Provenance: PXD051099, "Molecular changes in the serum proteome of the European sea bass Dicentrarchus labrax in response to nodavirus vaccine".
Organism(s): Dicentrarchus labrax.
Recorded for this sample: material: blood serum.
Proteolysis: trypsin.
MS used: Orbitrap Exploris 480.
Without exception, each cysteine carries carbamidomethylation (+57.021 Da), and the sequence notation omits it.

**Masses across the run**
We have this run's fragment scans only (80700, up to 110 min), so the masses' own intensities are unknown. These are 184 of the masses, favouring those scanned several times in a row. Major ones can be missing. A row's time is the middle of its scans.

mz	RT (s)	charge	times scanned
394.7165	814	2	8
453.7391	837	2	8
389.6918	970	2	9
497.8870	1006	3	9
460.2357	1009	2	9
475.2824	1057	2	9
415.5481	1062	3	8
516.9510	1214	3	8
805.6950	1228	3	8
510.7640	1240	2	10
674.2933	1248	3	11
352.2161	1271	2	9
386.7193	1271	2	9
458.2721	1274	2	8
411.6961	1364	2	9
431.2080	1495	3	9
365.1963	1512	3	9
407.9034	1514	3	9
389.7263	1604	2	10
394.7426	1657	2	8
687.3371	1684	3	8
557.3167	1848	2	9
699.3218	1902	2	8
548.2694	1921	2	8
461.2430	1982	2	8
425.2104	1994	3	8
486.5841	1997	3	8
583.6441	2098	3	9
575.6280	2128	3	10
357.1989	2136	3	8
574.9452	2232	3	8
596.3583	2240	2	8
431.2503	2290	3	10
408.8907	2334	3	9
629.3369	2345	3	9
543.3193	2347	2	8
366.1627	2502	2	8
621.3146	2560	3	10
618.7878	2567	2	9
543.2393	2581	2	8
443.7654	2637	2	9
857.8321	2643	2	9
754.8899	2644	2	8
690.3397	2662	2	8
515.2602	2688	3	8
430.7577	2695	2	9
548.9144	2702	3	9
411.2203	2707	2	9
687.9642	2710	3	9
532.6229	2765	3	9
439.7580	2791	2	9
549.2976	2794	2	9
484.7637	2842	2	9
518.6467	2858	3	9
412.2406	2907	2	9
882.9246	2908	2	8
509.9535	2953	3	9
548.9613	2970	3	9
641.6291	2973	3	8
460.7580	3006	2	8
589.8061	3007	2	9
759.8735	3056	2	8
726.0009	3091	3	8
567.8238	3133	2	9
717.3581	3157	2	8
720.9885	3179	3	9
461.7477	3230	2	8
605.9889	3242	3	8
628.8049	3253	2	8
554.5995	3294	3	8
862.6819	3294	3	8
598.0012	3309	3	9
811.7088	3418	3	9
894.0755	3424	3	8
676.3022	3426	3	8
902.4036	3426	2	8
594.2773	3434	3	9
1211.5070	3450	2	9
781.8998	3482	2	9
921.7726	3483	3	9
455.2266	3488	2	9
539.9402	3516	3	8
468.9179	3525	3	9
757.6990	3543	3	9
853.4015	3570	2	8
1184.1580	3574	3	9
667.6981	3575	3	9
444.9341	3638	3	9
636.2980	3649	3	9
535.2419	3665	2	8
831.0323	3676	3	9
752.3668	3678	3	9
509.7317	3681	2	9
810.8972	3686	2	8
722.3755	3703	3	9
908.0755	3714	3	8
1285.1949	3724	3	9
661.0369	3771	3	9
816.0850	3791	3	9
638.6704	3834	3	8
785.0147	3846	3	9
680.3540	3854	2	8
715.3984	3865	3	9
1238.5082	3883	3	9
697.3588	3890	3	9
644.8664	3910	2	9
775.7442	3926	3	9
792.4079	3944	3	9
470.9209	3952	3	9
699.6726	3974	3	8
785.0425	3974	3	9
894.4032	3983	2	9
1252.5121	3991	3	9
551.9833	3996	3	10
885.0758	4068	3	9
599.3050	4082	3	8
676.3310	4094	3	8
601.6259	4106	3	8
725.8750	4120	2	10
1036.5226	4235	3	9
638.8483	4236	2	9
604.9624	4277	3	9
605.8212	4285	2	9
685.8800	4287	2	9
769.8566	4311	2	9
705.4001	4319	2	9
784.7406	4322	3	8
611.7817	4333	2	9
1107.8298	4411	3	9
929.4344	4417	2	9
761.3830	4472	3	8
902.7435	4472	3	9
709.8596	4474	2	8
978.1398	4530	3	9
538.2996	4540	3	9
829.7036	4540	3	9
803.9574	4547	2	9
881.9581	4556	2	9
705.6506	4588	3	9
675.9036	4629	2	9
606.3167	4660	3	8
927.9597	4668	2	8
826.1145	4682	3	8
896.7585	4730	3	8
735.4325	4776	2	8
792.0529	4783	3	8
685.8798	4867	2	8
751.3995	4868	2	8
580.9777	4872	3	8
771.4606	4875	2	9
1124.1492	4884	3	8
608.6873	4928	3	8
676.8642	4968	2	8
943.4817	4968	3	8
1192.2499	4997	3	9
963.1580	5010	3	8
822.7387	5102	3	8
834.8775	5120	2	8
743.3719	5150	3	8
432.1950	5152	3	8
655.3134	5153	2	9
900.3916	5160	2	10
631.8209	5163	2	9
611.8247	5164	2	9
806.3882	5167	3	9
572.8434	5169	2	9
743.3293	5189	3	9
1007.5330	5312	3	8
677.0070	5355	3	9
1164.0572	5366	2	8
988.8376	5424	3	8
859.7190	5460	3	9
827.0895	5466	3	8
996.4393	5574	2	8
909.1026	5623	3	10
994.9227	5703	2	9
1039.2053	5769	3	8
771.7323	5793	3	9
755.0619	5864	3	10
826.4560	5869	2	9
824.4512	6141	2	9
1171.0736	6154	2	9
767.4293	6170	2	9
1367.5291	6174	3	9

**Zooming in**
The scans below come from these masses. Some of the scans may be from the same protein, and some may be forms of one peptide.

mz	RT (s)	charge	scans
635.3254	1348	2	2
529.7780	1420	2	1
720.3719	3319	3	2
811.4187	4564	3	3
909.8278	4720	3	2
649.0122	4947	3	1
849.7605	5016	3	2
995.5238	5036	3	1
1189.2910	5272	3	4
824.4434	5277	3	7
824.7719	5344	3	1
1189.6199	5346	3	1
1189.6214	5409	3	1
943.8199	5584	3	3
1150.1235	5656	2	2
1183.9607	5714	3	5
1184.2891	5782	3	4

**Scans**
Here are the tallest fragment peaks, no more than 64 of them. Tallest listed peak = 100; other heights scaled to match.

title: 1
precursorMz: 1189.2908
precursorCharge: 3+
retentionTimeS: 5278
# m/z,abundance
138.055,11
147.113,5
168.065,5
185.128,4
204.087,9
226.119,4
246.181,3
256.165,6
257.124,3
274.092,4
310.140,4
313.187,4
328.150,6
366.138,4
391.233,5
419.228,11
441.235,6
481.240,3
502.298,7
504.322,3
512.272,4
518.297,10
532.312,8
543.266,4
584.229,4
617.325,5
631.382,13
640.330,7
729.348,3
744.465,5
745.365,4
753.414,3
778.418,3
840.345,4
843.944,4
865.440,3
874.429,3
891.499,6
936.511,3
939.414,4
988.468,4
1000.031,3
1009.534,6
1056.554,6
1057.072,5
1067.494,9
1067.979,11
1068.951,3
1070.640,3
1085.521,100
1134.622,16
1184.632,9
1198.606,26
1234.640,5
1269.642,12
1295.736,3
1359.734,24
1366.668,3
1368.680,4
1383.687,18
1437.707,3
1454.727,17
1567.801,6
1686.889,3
Top candidate: IAAYLVLM(ox)KDPQPTELAQLANALPNEQDQQVK, probability 99%
From: Vitellogenin domain-containing protein (apobb.1, A0A8C4GX89)
Assignments:
y1 147.113
b2 185.128
int. PQ 226.119
y2 246.181
b3 256.165
int. QQ 257.124
int. PTE-H2O 310.140
int. LAQ 313.187
int. PTE 328.150
a4 391.233
b4 419.228
int. PTEL 441.235
y4 502.298
int. PTELA 512.272
b5 532.312
y9²⁺ 543.266
int. PNEQD 584.229
y5 617.325
b6 631.382
int. PTELAQ 640.330
b7 744.465
b15²⁺ 843.944
y7 874.429
b8 891.499
y8 988.468
b18²⁺ 1000.031
y9 1085.521
b10 1134.622
b22²⁺ 1184.632
y10 1198.606
y11 1269.642
b12-CH4SO 1295.736
b12 1359.734
y12-NH3 1366.668
y12 1383.687
y13-NH3 1437.707
y13 1454.727
y14 1567.801
b15 1686.889

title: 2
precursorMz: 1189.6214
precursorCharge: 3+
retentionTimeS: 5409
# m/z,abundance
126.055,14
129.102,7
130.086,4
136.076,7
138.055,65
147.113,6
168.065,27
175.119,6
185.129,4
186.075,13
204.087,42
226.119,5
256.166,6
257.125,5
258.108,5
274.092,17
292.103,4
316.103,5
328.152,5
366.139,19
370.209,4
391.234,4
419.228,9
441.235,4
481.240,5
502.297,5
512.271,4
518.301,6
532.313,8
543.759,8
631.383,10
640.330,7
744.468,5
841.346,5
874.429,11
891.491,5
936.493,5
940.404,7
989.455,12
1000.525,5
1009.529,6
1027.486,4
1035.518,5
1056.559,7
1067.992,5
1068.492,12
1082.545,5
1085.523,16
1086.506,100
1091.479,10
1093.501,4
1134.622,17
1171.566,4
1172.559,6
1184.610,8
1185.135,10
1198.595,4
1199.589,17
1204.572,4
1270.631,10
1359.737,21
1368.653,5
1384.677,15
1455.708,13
Against scan 1, the neutral mass is about 0.99 Da heavier. The peaks in common include scan 1's b6, b7, b8, b10, b12, y1, y4 and y7. Shifted by that mass, divided by the ion's charge: that scan's y8 to 989.455, y9 to 1086.506, y9²⁺ to 543.759, y10 to 1199.589, y11 to 1270.631.
Top candidate: IAAYLVLM(ox)KDPQPTELAQLANALPN(deam)EQDQQVK, probability 95%
From: Vitellogenin domain-containing protein (apobb.1, A0A8C4GX89)
Assignments:
y1-H2O 129.102
y1-NH3 130.086
immonium Y 136.076
y1 147.113
b2 185.129
int. PQ 226.119
b3 256.166
int. QQ 257.125
int. EQ 258.108
int. PTE 328.152
int. LANA 370.209
a4 391.234
b4 419.228
int. PTEL 441.235
y4 502.297
int. PTELA 512.271
b5 532.313
y9²⁺ 543.759
b6 631.383
int. PTELAQ 640.330
b7 744.468
y7 874.429
b8 891.491
y8 989.455
y9-H2O 1068.492
y9 1086.506
b10 1134.622
y10 1199.589
y11 1270.631
b12 1359.737
y12 1384.677
y13 1455.708

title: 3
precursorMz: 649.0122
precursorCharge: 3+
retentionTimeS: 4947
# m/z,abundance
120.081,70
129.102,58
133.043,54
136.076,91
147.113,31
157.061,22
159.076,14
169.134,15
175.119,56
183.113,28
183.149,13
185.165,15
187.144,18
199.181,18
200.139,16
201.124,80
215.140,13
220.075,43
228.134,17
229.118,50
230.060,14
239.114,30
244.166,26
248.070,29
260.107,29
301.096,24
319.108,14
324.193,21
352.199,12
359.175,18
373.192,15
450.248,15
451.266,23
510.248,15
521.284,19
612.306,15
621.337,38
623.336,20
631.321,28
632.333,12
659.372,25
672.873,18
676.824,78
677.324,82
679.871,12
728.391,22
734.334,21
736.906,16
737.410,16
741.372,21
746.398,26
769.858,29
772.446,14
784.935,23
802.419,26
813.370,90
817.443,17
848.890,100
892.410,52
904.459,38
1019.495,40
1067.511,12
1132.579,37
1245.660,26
Top candidate: EVIMQVLLDSASPMQKR, probability 99%
From: Vitellogenin domain-containing protein (apobb.1, A0A8C4GX89)
Assignments:
y1 175.119
a2 201.124
b2 229.118
b3-H2O 324.193
int. MQV 359.175
int. IMQ 373.192
y9²⁺ 510.248
y11²⁺ 623.336
y5 659.372
y12²⁺ 672.873
y6-H2O 728.391
y13²⁺ 736.906
y13²⁺ 13C 737.410
y6 746.398
y14²⁺ 802.419
y7 817.443
y8 904.459
y9 1019.495
y10 1132.579
y11 1245.660
Likely co-fragmented peptide: CSASADERYYGYAGAFR, 3+, precursor 648.62. Ions: b2 248.070, b3 319.108, y4 450.248, y5 521.284, y7 741.372

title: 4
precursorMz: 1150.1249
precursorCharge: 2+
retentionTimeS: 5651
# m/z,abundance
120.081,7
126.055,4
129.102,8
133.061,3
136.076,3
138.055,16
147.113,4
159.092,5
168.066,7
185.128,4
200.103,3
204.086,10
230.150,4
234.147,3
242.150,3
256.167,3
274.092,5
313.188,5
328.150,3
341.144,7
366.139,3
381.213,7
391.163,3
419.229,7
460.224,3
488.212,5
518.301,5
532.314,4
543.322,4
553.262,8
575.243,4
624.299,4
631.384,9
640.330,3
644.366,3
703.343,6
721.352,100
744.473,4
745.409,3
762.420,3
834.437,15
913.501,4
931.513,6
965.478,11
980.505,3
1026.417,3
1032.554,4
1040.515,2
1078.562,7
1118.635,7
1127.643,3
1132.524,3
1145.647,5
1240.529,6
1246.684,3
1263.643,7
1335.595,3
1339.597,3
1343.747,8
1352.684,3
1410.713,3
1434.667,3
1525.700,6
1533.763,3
Against scan 1, the neutral mass is about 1266.62 Da lighter. The peaks in common include scan 1's b2, b3, b4, b5, b6 and b7.
Top candidate: IAAYLVLMKDPQPTELAQLAN, probability 80% or other, probability 20%
From: Vitellogenin domain-containing protein (apobb.1, A0A8C4GX89), if the peptide is right
Assignments:
y1 133.061
immonium Y 136.076
b2 185.128
b3 256.167
b4 419.229
b5 532.314
b6 631.384
b7 744.473
b14-H2O²⁺ 762.420
b10 1118.635
b12 1343.747

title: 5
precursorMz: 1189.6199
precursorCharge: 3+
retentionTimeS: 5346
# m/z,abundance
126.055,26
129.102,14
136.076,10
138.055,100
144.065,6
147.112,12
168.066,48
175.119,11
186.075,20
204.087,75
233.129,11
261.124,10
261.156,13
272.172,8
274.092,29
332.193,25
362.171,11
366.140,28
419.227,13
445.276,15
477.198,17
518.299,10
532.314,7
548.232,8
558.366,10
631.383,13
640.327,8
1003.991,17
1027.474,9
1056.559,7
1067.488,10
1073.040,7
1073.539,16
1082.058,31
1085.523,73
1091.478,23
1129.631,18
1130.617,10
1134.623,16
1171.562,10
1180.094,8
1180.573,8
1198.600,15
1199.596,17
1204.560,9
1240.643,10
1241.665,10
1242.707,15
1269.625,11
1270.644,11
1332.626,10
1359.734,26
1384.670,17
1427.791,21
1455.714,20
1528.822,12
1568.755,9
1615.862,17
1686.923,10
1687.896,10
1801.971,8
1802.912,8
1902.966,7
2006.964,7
The same precursor as scan 2. A modification may sit on another residue here, which would move the fragments between the two sites. The peaks in common include that scan's b4, b5, b6, b10, b12, y1, y12 and y13.
Top candidate: IAAYLVLM(ox)KDPQPTELAQLAN(deam)ALPNEQDQQVK, probability 85% or other, probability 15%
From: Vitellogenin domain-containing protein (apobb.1, A0A8C4GX89)
Assignments:
y1-H2O 129.102
immonium Y 136.076
y1 147.112
b4 419.227
b5 532.314
b6 631.383
int. PTELAQ 640.327
y9 1085.523
b10 1134.623
y10 1198.600
y10 13C 1199.596
b23²⁺ 1241.665
b12 1359.734
y12 1384.670
y13 1455.714

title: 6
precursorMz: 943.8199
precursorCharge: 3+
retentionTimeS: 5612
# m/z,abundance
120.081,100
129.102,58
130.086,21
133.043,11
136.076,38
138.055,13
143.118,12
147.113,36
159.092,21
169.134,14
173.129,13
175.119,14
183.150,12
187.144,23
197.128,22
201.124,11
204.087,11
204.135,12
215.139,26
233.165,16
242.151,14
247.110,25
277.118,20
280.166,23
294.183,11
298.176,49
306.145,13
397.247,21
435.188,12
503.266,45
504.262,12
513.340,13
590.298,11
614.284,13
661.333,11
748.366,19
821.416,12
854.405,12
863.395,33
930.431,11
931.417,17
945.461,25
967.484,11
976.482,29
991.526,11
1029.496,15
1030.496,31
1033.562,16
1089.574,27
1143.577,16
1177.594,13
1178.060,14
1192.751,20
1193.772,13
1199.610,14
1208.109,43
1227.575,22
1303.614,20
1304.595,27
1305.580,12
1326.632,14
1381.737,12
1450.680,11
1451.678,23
Top candidate: LTTVPEENREVIMQ(deam)VLLDSASPMQK, probability 90%
From: Vitellogenin domain-containing protein (apobb.1, A0A8C4GX89)
Assignments:
y1-H2O 129.102
y1-NH3 130.086
y1 147.113
a2 187.144
b2-H2O 197.128
b2 215.139
b3-H2O 298.176
b4-H2O 397.247
y4 503.266
y5 590.298
y6 661.333
y7 748.366
b14²⁺ 821.416
y8 863.395
y9 976.482
y10 1089.574
y21²⁺ 1208.109
b12 1381.737

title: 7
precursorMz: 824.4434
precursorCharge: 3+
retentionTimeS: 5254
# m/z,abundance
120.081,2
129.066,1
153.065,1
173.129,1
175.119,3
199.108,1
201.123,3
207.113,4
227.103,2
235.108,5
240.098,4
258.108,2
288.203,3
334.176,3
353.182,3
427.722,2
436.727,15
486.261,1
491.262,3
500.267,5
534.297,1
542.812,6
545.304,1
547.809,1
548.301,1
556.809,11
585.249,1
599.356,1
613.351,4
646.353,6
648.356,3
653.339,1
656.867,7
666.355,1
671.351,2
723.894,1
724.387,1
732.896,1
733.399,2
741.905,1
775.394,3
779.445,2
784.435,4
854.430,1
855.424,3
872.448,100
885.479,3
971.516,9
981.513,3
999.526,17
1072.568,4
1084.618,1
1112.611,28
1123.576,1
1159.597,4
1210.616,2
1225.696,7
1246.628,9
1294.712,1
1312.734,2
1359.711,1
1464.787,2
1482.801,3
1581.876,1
Top candidate: SFVISHITNILSSTVPETQELR, probability 99%
From: Vitellogenin domain-containing protein (apobb.1, A0A8C4GX89)
Assignments:
immonium F 120.081
int. IS-CO 173.129
y1 175.119
int. PE-CO 199.108
int. IS 201.123
a2 207.113
int. PE 227.103
b2 235.108
int. QE-H2O 240.098
int. QE 258.108
y2 288.203
b3 334.176
y7-H2O²⁺ 427.722
y7²⁺ 436.727
y8²⁺ 486.261
b9-H2O²⁺ 491.262
b9²⁺ 500.267
b5 534.297
y4 545.304
b10²⁺ 556.809
int. PETQE 585.249
b11²⁺ 613.351
y5 646.353
b12-NH3²⁺ 648.356
b6-H2O 653.339
b12²⁺ 656.867
b6 671.351
b14-H2O²⁺ 741.905
y6 775.394
b7 784.435
y7-H2O 854.430
y7-NH3 855.424
y7 872.448
b8 885.479
y8 971.516
b9-H2O 981.513
b9 999.526
y9 1072.568
a10 1084.618
b10 1112.611
y10 1159.597
b11 1225.696
y11 1246.628
b12-H2O 1294.712
b12 1312.734
y12 1359.711
b14-H2O 1482.801
b15-H2O 1581.876

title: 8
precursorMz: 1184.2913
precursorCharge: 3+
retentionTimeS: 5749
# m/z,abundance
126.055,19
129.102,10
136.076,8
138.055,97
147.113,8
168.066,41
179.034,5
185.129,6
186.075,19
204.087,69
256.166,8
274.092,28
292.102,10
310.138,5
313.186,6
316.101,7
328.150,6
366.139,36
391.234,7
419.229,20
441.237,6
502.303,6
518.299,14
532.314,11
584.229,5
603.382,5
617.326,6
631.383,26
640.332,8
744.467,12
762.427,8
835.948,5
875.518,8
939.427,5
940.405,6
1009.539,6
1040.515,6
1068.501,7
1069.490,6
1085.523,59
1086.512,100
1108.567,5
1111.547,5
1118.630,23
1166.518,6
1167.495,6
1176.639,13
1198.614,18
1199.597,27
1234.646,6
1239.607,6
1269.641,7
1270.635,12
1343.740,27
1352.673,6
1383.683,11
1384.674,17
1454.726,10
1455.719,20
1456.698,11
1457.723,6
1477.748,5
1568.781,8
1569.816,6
Top candidate: IAAYLVLMKDPQPTELAQLANALPN(deam)EQDQQVK, probability 45% or IAAYLVLMKDPQPTELAQLANALPNEQ(deam)DQQVK, probability 45% or IAAYLVLMKDPQPTELAQLANALPNEQDQQVK isolated at M+1, probability 5%
From: Vitellogenin domain-containing protein (apobb.1, A0A8C4GX89)
Assignments under the best match:
y1-H2O 129.102
immonium Y 136.076
y1 147.113
b2 185.129
b3 256.166
int. PTE-H2O 310.138
int. LAQ 313.186
int. PTE 328.150
a4 391.234
b4 419.229
int. PTEL 441.237
y4 502.303
b5 532.314
y5 617.326
b6 631.383
int. PTELAQ 640.332
b7 744.467
b14-H2O²⁺ 762.427
b15²⁺ 835.948
b8 875.518
y9-H2O 1068.501
y9-NH3 1069.490
y9 1086.512
b10 1118.630
b22²⁺ 1176.639
y10 1199.597
y11 1270.635
b12 1343.740
y12 1384.674
y13 1455.719
y14 1568.781

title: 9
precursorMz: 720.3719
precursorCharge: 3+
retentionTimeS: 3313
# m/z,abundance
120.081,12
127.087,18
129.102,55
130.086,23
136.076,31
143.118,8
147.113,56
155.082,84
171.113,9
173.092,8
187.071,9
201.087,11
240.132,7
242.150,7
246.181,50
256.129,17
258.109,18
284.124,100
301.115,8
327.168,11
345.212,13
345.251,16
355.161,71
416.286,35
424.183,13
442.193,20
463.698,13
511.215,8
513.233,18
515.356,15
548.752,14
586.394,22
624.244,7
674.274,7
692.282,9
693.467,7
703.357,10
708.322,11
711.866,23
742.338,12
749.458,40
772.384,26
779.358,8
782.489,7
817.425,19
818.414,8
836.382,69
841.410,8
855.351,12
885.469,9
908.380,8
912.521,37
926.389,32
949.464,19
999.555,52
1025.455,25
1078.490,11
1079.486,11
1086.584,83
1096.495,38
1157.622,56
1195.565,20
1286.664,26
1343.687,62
Top candidate: QKILDALQGNEIGATM(ox)DPTK, probability 90%
From: Vitellogenin domain-containing protein (apobb.1, A0A8C4GX89)
Assignments:
b2-H2O²⁺ 120.081
y1-H2O 129.102
y1-NH3 130.086
y1 147.113
b2-NH3 240.132
y3 345.212
y6 708.322
y15-H2O²⁺ 772.384
y7 779.358
y8 836.382
y9-CH4SO 885.469
y9 949.464

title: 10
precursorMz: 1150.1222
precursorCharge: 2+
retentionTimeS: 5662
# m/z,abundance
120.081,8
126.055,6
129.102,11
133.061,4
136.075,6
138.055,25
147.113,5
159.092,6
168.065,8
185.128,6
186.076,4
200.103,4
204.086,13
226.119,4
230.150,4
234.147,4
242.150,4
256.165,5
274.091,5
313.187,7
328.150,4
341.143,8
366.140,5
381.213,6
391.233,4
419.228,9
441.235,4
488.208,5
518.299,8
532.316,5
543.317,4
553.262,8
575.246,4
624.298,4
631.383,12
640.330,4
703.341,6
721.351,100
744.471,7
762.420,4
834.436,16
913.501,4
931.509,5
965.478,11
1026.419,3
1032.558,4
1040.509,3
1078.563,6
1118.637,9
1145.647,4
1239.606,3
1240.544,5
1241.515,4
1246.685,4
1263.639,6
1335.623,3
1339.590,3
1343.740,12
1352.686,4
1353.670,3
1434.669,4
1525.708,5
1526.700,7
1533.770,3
Compared with scan 1, the neutral mass is about 1266.62 Da lighter. Recurring here: that scan's b2, b3, b4, b5, b6 and b7.
Top candidate: IAAYLVLMKDPQPTELAQLAN, probability 90%
From: Vitellogenin domain-containing protein (apobb.1, A0A8C4GX89)
Assignments:
y1 133.061
immonium Y 136.075
b2 185.128
b3 256.165
a4 391.233
b4 419.228
b5 532.316
b6 631.383
b7 744.471
b14-H2O²⁺ 762.420
b10 1118.637
b12 1343.740

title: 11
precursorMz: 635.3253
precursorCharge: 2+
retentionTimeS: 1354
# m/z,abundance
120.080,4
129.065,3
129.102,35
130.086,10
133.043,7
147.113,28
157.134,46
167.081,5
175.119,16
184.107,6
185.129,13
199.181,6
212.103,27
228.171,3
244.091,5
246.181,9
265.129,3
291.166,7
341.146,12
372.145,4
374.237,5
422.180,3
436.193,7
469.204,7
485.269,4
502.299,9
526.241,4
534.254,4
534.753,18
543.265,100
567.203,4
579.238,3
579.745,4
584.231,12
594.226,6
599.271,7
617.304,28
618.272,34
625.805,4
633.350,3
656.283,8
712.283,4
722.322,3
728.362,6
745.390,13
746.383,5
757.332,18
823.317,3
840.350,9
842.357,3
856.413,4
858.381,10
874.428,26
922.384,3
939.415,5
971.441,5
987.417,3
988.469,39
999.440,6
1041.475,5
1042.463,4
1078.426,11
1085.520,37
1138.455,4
Compared with scan 1, this peptide measures about 2296.21 Da lighter. Recurring here: scan 1's y1, y2, y4, y7, y8, y9 and y9²⁺.
Top candidate: ALPNEQDQQVK, probability 99%
From: Vitellogenin domain-containing protein (apobb.1, A0A8C4GX89)
Assignments:
y1-H2O 129.102
y1-NH3 130.086
y1 147.113
a2 157.134
int. PN-CO 184.107
b2 185.129
int. PN 212.103
y2-H2O 228.171
int. NE 244.091
y2 246.181
int. PNE 341.146
y3 374.237
int. PNEQ 469.204
y4-NH3 485.269
y4 502.299
y9-H2O²⁺ 534.254
y9-NH3²⁺ 534.753
y9²⁺ 543.265
int. PNEQD 584.231
y6-NH3 728.362
y6 745.390
y7-H2O 856.413
y7 874.428
y8-NH3 971.441
y8 988.469
y9 1085.520

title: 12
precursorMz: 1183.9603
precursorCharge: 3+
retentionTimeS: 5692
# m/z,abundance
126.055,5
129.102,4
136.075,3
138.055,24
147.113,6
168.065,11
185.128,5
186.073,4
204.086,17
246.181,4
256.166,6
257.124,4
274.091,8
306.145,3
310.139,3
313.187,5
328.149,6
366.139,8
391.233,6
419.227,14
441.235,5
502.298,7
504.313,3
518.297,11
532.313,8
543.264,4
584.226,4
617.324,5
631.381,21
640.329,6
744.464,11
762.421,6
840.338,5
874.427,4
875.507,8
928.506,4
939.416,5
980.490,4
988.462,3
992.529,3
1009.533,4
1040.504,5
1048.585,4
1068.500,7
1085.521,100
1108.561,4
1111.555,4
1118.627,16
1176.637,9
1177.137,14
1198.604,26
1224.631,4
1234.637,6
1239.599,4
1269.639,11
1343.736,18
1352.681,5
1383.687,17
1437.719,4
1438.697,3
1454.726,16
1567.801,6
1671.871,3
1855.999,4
Relative to scan 1, the neutral mass is about 15.99 Da lighter. Shared peaks include scan 1's y8, y9, y9²⁺, y10, y11, y12, y13 and y14. Moved by the same mass, divided by the ion's charge: scan 1's b8 to 875.507, b10 to 1118.627, b12 to 1343.736, b22²⁺ to 1176.637.
Top candidate: IAAYLVLMKDPQPTELAQLANALPNEQDQQVK, probability 99%
From: Vitellogenin domain-containing protein (apobb.1, A0A8C4GX89)
Assignments:
y1-H2O 129.102
immonium Y 136.075
y1 147.113
b2 185.128
y2 246.181
b3 256.166
int. QQ 257.124
int. AAY 306.145
int. PTE-H2O 310.139
int. LAQ 313.187
int. PTE 328.149
a4 391.233
b4 419.227
int. PTEL 441.235
y4 502.298
b5 532.313
y9²⁺ 543.264
int. PNEQD 584.226
y5 617.324
b6 631.381
int. PTELAQ 640.329
b7 744.464
b14-H2O²⁺ 762.421
y7 874.427
b8 875.507
y8 988.462
y9-NH3 1068.500
y9 1085.521
b10 1118.627
b22²⁺ 1176.637
b22²⁺ 13C 1177.137
y10 1198.604
y11 1269.639
b12 1343.736
y12 1383.687
y13 1454.726
y14 1567.801

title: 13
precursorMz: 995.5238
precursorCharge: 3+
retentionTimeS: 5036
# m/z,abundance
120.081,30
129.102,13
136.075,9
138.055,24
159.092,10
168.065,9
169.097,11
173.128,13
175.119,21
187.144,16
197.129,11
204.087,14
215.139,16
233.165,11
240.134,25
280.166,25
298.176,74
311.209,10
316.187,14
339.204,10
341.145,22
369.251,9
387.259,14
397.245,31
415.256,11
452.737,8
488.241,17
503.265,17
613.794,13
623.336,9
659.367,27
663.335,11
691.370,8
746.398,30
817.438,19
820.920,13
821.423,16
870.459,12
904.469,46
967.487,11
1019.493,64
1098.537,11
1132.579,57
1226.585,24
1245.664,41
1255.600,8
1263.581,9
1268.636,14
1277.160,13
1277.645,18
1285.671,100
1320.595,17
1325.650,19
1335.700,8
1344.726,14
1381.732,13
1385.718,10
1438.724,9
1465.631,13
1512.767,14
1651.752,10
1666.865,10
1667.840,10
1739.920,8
Against scan 3, this peptide measures about 1039.53 Da heavier. The peaks in common include scan 3's y5, y6, y7, y8, y9, y10, y11 and y11²⁺.
Top candidate: LTTVPEENREVIMQVLLDSASPMQKR, probability 99%
From: Vitellogenin domain-containing protein (apobb.1, A0A8C4GX89)
Assignments:
y1 175.119
a2 187.144
b2-H2O 197.129
b2 215.139
b3-H2O 298.176
b3 316.187
a4 387.259
b4-H2O 397.245
b4 415.256
y8²⁺ 452.737
y11²⁺ 623.336
y5 659.367
b12²⁺ 691.370
y6 746.398
y7 817.438
b14²⁺ 820.920
b14²⁺ 13C 821.423
b15²⁺ 870.459
y8 904.469
y9 1019.493
y10 1132.579
y11 1245.664
b23²⁺ 1277.645
y12 1344.726
b12 1381.732
y24²⁺ 1385.718
b13 1512.767

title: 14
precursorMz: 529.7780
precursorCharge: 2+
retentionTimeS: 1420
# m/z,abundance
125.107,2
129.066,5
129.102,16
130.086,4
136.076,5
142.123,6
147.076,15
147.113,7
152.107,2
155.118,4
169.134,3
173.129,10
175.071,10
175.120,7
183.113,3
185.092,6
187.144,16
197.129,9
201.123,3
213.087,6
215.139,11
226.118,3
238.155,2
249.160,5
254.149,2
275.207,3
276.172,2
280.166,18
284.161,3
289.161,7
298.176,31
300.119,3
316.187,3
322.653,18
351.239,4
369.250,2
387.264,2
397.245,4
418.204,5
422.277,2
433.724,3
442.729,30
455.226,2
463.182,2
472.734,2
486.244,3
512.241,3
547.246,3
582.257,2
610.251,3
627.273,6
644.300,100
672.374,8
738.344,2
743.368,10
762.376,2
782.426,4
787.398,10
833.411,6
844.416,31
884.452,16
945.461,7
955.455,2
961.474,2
Relative to scan 13, the neutral mass is about 1926.01 Da lighter. The peaks in common include that scan's b2, b3 and y1.
Top candidate: LTTVPEENR, probability 99%
From: Vitellogenin domain-containing protein (apobb.1, A0A8C4GX89)
Assignments:
int. TV-CO 173.129
y1 175.120
int. TV-H2O 183.113
a2 187.144
b2-H2O 197.129
int. TV 201.123
b2 215.139
y2 289.161
b3-H2O 298.176
b3 316.187
y5²⁺ 322.653
b4-H2O 397.245
y3 418.204
y4 547.246
y5-NH3 627.273
y5 644.300
y6 743.368
y7 844.416
y8 945.461

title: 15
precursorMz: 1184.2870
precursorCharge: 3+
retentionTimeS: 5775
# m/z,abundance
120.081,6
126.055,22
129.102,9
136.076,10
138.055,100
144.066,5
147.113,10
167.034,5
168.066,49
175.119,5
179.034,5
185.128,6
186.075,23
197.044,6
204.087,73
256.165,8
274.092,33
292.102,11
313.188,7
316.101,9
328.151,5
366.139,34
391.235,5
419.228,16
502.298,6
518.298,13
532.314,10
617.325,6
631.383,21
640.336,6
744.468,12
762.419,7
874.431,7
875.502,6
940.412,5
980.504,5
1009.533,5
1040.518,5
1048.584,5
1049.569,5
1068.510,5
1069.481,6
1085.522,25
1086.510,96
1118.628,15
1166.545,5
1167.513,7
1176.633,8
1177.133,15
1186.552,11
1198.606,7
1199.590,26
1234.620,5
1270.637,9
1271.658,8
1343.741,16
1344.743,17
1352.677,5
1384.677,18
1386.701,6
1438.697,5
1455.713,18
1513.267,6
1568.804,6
Against scan 12, the neutral mass is about 0.98 Da heavier. The peaks in common include that scan's b8, b10, b12, b22²⁺, y1, y4, y5 and y7. Moved by the same mass: scan 12's y9 to 1086.510, y10 to 1199.590, y11 to 1270.637, y12 to 1384.677, y13 to 1455.713.
Top candidate: IAAYLVLMKDPQPTELAQLANALPN(deam)EQDQQVK, probability 90% or IAAYLVLMKDPQPTELAQLANALPNEQ(deam)DQQVK, probability 10%
From: Vitellogenin domain-containing protein (apobb.1, A0A8C4GX89)
Assignments under the best match:
y1-H2O 129.102
immonium Y 136.076
y1 147.113
b2 185.128
b3 256.165
int. LAQ 313.188
int. PTE 328.151
a4 391.235
b4 419.228
y4 502.298
b5 532.314
y5 617.325
b6 631.383
b7 744.468
b14-H2O²⁺ 762.419
y7 874.431
b8 875.502
b19²⁺ 1048.584
y9-H2O 1068.510
y9-NH3 1069.481
y9 1086.510
b10 1118.628
b22²⁺ 1176.633
b22²⁺ 13C 1177.133
y10 1199.590
y11 1270.637
b12 1343.741
b12 13C 1344.743
y12 1384.677
y13-NH3 1438.697
y13 1455.713
y14 1568.804

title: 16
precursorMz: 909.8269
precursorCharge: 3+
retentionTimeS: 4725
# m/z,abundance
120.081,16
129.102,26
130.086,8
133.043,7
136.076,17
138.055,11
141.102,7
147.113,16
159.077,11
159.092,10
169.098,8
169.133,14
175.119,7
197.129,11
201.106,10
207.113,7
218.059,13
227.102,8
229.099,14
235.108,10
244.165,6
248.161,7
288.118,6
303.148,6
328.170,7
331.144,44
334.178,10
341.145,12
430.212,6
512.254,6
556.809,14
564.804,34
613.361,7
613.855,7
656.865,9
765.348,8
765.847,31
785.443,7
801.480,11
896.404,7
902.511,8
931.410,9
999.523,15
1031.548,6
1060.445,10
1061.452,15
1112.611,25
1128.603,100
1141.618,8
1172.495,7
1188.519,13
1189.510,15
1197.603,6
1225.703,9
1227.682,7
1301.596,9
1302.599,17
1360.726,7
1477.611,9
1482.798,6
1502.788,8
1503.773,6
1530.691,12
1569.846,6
Compared with scan 7, this peptide measures about 256.15 Da heavier. Recurring here: that scan's b2, b3, b9, b10, b10²⁺, b11, b11²⁺ and b12²⁺. Shifted by that mass, divided by the ion's charge: scan 7's y5 to 902.511 (y7 here), y6 to 1031.548 (y8 here), y7 to 1128.603 (y9 here), y7²⁺ to 564.804 (y9²⁺ here), y8 to 1227.682 (y10 here).
Top candidate: SFVISHITNILSSTVPETQELRQK, probability 90%
From: Vitellogenin domain-containing protein (apobb.1, A0A8C4GX89)
Assignments:
immonium F 120.081
y1-H2O 129.102
y1-NH3 130.086
y1 147.113
a2 207.113
b2 235.108
b3 334.178
b10²⁺ 556.809
y9²⁺ 564.804
b11²⁺ 613.361
b12²⁺ 656.865
y7 902.511
b9 999.523
y8 1031.548
b10 1112.611
y9 1128.603
b11 1225.703
y10 1227.682
b14-H2O 1482.798
y13 1502.788

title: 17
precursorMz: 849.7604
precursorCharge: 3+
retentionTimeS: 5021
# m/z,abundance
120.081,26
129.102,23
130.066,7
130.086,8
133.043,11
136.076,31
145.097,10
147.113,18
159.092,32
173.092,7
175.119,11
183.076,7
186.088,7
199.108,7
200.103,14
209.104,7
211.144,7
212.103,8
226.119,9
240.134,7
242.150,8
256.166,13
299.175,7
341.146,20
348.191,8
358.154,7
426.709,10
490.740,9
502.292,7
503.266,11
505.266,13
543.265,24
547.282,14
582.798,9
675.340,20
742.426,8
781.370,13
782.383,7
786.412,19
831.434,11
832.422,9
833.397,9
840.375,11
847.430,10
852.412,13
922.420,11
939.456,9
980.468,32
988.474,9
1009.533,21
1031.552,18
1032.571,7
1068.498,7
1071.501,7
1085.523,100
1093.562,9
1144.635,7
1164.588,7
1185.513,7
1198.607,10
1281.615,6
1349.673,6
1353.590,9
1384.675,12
Compared with scan 12, the neutral mass is about 1002.60 Da lighter. Shared peaks include scan 12's y1, y4, y8, y9, y9²⁺ and y10. Shifted by that mass: that scan's b12 to 341.146 (b3 here).
Top candidate: DPQPTELAQLANALPNEQDQQVK, probability 98%
From: Vitellogenin domain-containing protein (apobb.1, A0A8C4GX89)
Assignments:
y1-H2O 129.102
y1-NH3 130.086
y1 147.113
b3 341.146
y4 502.292
y9²⁺ 543.265
b7 781.370
b8 852.412
b9 980.468
y8 988.474
y9-NH3 1068.498
y9 1085.523
b10 1093.562
b11 1164.588
y10 1198.607
b13 1349.673

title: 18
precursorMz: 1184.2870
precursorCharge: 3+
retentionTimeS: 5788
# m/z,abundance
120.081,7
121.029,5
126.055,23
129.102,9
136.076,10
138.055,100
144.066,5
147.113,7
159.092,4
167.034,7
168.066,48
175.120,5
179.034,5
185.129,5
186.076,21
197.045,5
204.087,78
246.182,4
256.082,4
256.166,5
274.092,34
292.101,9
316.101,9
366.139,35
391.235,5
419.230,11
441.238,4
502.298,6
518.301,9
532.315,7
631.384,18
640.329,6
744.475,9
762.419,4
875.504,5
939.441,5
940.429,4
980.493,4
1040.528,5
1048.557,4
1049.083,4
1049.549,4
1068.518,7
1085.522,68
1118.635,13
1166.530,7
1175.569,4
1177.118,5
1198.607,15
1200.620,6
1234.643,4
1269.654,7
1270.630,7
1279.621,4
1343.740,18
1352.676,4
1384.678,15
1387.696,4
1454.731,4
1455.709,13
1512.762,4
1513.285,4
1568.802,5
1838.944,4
The same precursor as scan 15 and at about the same time. A modification may sit on another residue here, which would move the fragments between the two sites. Shared peaks include that scan's b8, b10, b12, y1, y4, y12, y13 and y14.
Top candidate: IAAYLVLMKDPQPTELAQLAN(deam)ALPNEQDQQVK, probability 95%
From: Vitellogenin domain-containing protein (apobb.1, A0A8C4GX89)
Assignments:
y1-H2O 129.102
immonium Y 136.076
y1 147.113
b2 185.129
y2 246.182
b3 256.166
a4 391.235
b4 419.230
int. PTEL 441.238
y4 502.298
b5 532.315
b6 631.384
int. PTELAQ 640.329
b7 744.475
b14-H2O²⁺ 762.419
b8 875.504
y9 1085.522
b10 1118.635
b22²⁺ 1177.118
y10 1198.607
y11 1269.654
b12 1343.740
y12 1384.678
y13 1455.709
y14 1568.802

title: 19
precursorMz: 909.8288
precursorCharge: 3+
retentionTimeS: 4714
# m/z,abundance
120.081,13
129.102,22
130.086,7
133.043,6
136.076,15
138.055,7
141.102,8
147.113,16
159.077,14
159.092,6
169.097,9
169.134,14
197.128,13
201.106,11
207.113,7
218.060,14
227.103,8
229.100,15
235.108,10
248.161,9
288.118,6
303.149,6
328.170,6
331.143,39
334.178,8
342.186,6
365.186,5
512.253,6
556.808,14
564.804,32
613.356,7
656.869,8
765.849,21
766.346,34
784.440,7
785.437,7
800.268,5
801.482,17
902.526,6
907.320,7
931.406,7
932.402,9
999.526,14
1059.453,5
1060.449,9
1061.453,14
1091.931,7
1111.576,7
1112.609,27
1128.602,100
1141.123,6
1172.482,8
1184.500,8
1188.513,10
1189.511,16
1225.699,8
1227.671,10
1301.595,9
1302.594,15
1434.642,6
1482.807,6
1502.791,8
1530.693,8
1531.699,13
The same precursor as scan 16 and at about the same time. Recurring here: that scan's b11, b11²⁺, b12²⁺, y1, y9, y9²⁺, y10 and y13.
Top candidate: SFVISHITNILSSTVPETQELRQK, probability 90%
From: Vitellogenin domain-containing protein (apobb.1, A0A8C4GX89)
Assignments:
immonium F 120.081
y1-H2O 129.102
y1-NH3 130.086
y1 147.113
a2 207.113
b2 235.108
b3 334.178
b10²⁺ 556.808
y9²⁺ 564.804
b11²⁺ 613.356
b12²⁺ 656.869
b7 784.440
b9 999.526
y9-NH3 1111.576
b10 1112.609
y9 1128.602
y20²⁺ 1141.123
b11 1225.699
y10 1227.671
b14-H2O 1482.807
y13 1502.791
Likely co-fragmented peptide: TGEPMLQESMAEFSMK, 2+, precursor 908.40. Ions: b2 159.077, b3 288.118, y3 365.186, y4 512.253, y9 1059.453

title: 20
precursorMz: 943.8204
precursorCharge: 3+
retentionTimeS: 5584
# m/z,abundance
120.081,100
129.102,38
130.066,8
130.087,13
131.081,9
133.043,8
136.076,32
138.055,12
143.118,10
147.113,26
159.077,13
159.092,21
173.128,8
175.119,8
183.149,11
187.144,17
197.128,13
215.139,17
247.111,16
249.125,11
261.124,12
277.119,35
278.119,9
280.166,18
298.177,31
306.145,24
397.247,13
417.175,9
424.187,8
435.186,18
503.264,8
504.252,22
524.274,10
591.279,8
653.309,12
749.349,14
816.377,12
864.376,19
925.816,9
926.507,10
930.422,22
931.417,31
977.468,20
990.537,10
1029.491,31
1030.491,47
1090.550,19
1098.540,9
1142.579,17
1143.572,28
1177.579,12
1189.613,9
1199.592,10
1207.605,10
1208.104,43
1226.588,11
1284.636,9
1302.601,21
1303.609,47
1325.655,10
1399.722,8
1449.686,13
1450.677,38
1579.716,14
The same precursor as scan 6 and at about the same time. A modification may sit on another residue here, which would move the fragments between the two sites. Recurring here: that scan's b2, y1 and y21²⁺.
Top candidate: LTTVPEENREVIMQVLLDSASPMQ(deam)K, probability 85% or other, probability 15%
From: Vitellogenin domain-containing protein (apobb.1, A0A8C4GX89)
Assignments:
y1-H2O 129.102
y2-NH3²⁺ 130.066
y1-NH3 130.087
y1 147.113
a2 187.144
b2-H2O 197.128
b2 215.139
b3-H2O 298.177
b4-H2O 397.247
y4 504.252
y5 591.279
y7 749.349
y8 864.376
y9 977.468
y10 1090.550
y11 1189.613
y21-NH3²⁺ 1199.592
y21²⁺ 1208.104

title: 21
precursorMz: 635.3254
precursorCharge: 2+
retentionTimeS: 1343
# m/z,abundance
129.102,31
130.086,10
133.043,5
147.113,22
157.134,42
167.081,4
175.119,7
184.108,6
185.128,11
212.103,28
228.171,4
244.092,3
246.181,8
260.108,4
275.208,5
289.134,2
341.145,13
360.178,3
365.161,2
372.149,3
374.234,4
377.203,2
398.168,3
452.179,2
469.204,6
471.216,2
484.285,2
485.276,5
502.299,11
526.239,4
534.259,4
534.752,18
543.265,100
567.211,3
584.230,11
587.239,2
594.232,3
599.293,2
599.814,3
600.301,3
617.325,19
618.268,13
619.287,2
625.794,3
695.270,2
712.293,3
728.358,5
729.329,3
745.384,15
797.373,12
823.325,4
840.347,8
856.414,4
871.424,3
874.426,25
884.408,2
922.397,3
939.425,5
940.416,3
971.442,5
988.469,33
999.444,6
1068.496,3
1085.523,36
The same precursor as scan 11 and at about the same time. Recurring here: scan 11's y1, y2, y4, y6, y7, y8, y9 and y9²⁺.
Top candidate: ALPNEQDQQVK, probability 99%
From: Vitellogenin domain-containing protein (apobb.1, A0A8C4GX89)
Assignments:
y1-H2O 129.102
y1-NH3 130.086
y1 147.113
a2 157.134
int. PN-CO 184.108
b2 185.128
int. PN 212.103
y2-H2O 228.171
int. NE 244.092
y2 246.181
int. PNE 341.145
int. NEQ 372.149
int. PNEQ 469.204
int. DQQV 471.216
y4-H2O 484.285
y4-NH3 485.276
y4 502.299
y9-H2O²⁺ 534.259
y9-NH3²⁺ 534.752
y9²⁺ 543.265
int. PNEQD 584.230
y5-NH3 600.301
y5 617.325
int. PNEQDQ 712.293
y6-NH3 728.358
y6 745.384
y7-H2O 856.414
y7 874.426
y8-NH3 971.442
y8 988.469
y9-NH3 1068.496
y9 1085.523

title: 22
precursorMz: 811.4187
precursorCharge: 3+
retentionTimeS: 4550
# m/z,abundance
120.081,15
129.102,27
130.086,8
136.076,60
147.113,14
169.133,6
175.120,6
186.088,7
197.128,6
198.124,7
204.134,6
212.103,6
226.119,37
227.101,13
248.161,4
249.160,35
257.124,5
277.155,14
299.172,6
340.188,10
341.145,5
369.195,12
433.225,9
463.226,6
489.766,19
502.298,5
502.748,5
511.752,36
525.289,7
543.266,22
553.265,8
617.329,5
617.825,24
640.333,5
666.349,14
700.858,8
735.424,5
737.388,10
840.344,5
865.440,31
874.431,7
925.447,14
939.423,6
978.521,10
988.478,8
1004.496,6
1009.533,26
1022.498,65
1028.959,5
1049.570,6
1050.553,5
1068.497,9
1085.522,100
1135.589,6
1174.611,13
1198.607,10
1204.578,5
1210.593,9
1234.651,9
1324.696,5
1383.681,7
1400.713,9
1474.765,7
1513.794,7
Against scan 17, the neutral mass is about 115.03 Da lighter. The peaks in common include scan 17's y1, y4, y8, y9, y9²⁺ and y10. Shifted by that mass: scan 17's b3 to 226.119 (b2 here), b7 to 666.349 (b6 here), b8 to 737.388 (b7 here), b9 to 865.440 (b8 here), b10 to 978.521 (b9 here).
Top candidate: PQPTELAQLANALPNEQDQQVK, probability 99%
From: Vitellogenin domain-containing protein (apobb.1, A0A8C4GX89)
Assignments:
y1-H2O 129.102
y1-NH3 130.086
y1 147.113
a2 198.124
b2 226.119
int. ANA 257.124
int. LAN 299.172
int. PNE 341.145
y4 502.298
y9²⁺ 543.266
b5 553.265
y5 617.329
int. PTELAQ 640.333
b6 666.349
b7 737.388
b8 865.440
y7 874.431
b9 978.521
y8 988.478
b10 1049.570
y9-NH3 1068.497
y9 1085.522
y10 1198.607
b12 1234.651
y12 1383.681

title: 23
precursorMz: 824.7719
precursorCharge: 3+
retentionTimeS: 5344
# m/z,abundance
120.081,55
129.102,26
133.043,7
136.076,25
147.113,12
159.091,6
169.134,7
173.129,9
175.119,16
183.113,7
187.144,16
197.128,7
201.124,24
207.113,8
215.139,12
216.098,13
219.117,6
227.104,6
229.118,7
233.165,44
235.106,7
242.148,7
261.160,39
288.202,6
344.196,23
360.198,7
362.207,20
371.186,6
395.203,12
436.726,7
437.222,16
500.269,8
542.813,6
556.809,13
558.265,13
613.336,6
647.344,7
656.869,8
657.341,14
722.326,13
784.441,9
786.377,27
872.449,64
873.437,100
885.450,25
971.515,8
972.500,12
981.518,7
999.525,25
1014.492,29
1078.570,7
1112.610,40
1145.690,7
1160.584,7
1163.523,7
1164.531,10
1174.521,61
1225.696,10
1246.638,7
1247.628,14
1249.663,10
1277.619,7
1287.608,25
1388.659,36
Against scan 7, the neutral mass is about 0.99 Da heavier. Recurring here: that scan's b9, b9²⁺, b10, b10²⁺, b11, b12²⁺, y1 and y2. Shifted by that mass, divided by the ion's charge: scan 7's y5 to 647.344, y7 to 873.437, y7²⁺ to 437.222, y8 to 972.500, y10 to 1160.584.
Top candidate: SFVISHITNILSSTVPETQ(deam)ELR, probability 95%
From: Vitellogenin domain-containing protein (apobb.1, A0A8C4GX89)
Assignments:
immonium F 120.081
y1 175.119
a2 207.113
b2 235.106
y2 288.202
y7²⁺ 437.222
b9²⁺ 500.269
b10²⁺ 556.809
y5 647.344
b12²⁺ 656.869
b7 784.441
y7 873.437
y8 972.500
b9-H2O 981.518
b9 999.525
b10 1112.610
y10 1160.584
b11 1225.696
y11 1247.628

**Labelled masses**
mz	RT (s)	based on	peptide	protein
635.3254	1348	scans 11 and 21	ALPNEQDQQVK	apobb.1
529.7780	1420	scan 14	LTTVPEENR	apobb.1
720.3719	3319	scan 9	QKILDALQGNEIGATM(ox)DPTK	apobb.1
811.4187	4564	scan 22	PQPTELAQLANALPNEQDQQVK	apobb.1
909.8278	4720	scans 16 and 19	SFVISHITNILSSTVPETQELRQK	apobb.1
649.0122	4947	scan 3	EVIMQVLLDSASPMQKR	apobb.1
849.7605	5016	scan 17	DPQPTELAQLANALPNEQDQQVK	apobb.1
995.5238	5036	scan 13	LTTVPEENREVIMQVLLDSASPMQKR	apobb.1
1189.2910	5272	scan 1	IAAYLVLM(ox)KDPQPTELAQLANALPNEQDQQVK	apobb.1
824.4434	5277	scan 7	SFVISHITNILSSTVPETQELR	apobb.1
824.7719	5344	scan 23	SFVISHITNILSSTVPETQ(deam)ELR	apobb.1
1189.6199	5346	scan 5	IAAYLVLM(ox)KDPQPTELAQLAN(deam)ALPNEQDQQVK	apobb.1
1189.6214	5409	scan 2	IAAYLVLM(ox)KDPQPTELAQLANALPN(deam)EQDQQVK	apobb.1
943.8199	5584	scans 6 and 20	LTTVPEENREVIMQ(deam)VLLDSASPMQK	apobb.1
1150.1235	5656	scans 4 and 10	IAAYLVLMKDPQPTELAQLAN	apobb.1
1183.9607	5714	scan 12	IAAYLVLMKDPQPTELAQLANALPNEQDQQVK	apobb.1
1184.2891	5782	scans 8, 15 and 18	IAAYLVLMKDPQPTELAQLAN(deam)ALPNEQDQQVK	apobb.1

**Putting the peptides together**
- Scans 1, 2, 3, 5, 6, 7, 8, 9, 10, 11, 12, 13, 14, 15, 16, 17, 18, 19, 20, 21, 22 and 23: 12 peptides of Vitellogenin domain-containing protein (apobb.1, A0A8C4GX89). These scans cover residues 516-615 of its 3807 residues. Scan 4 may belong here too.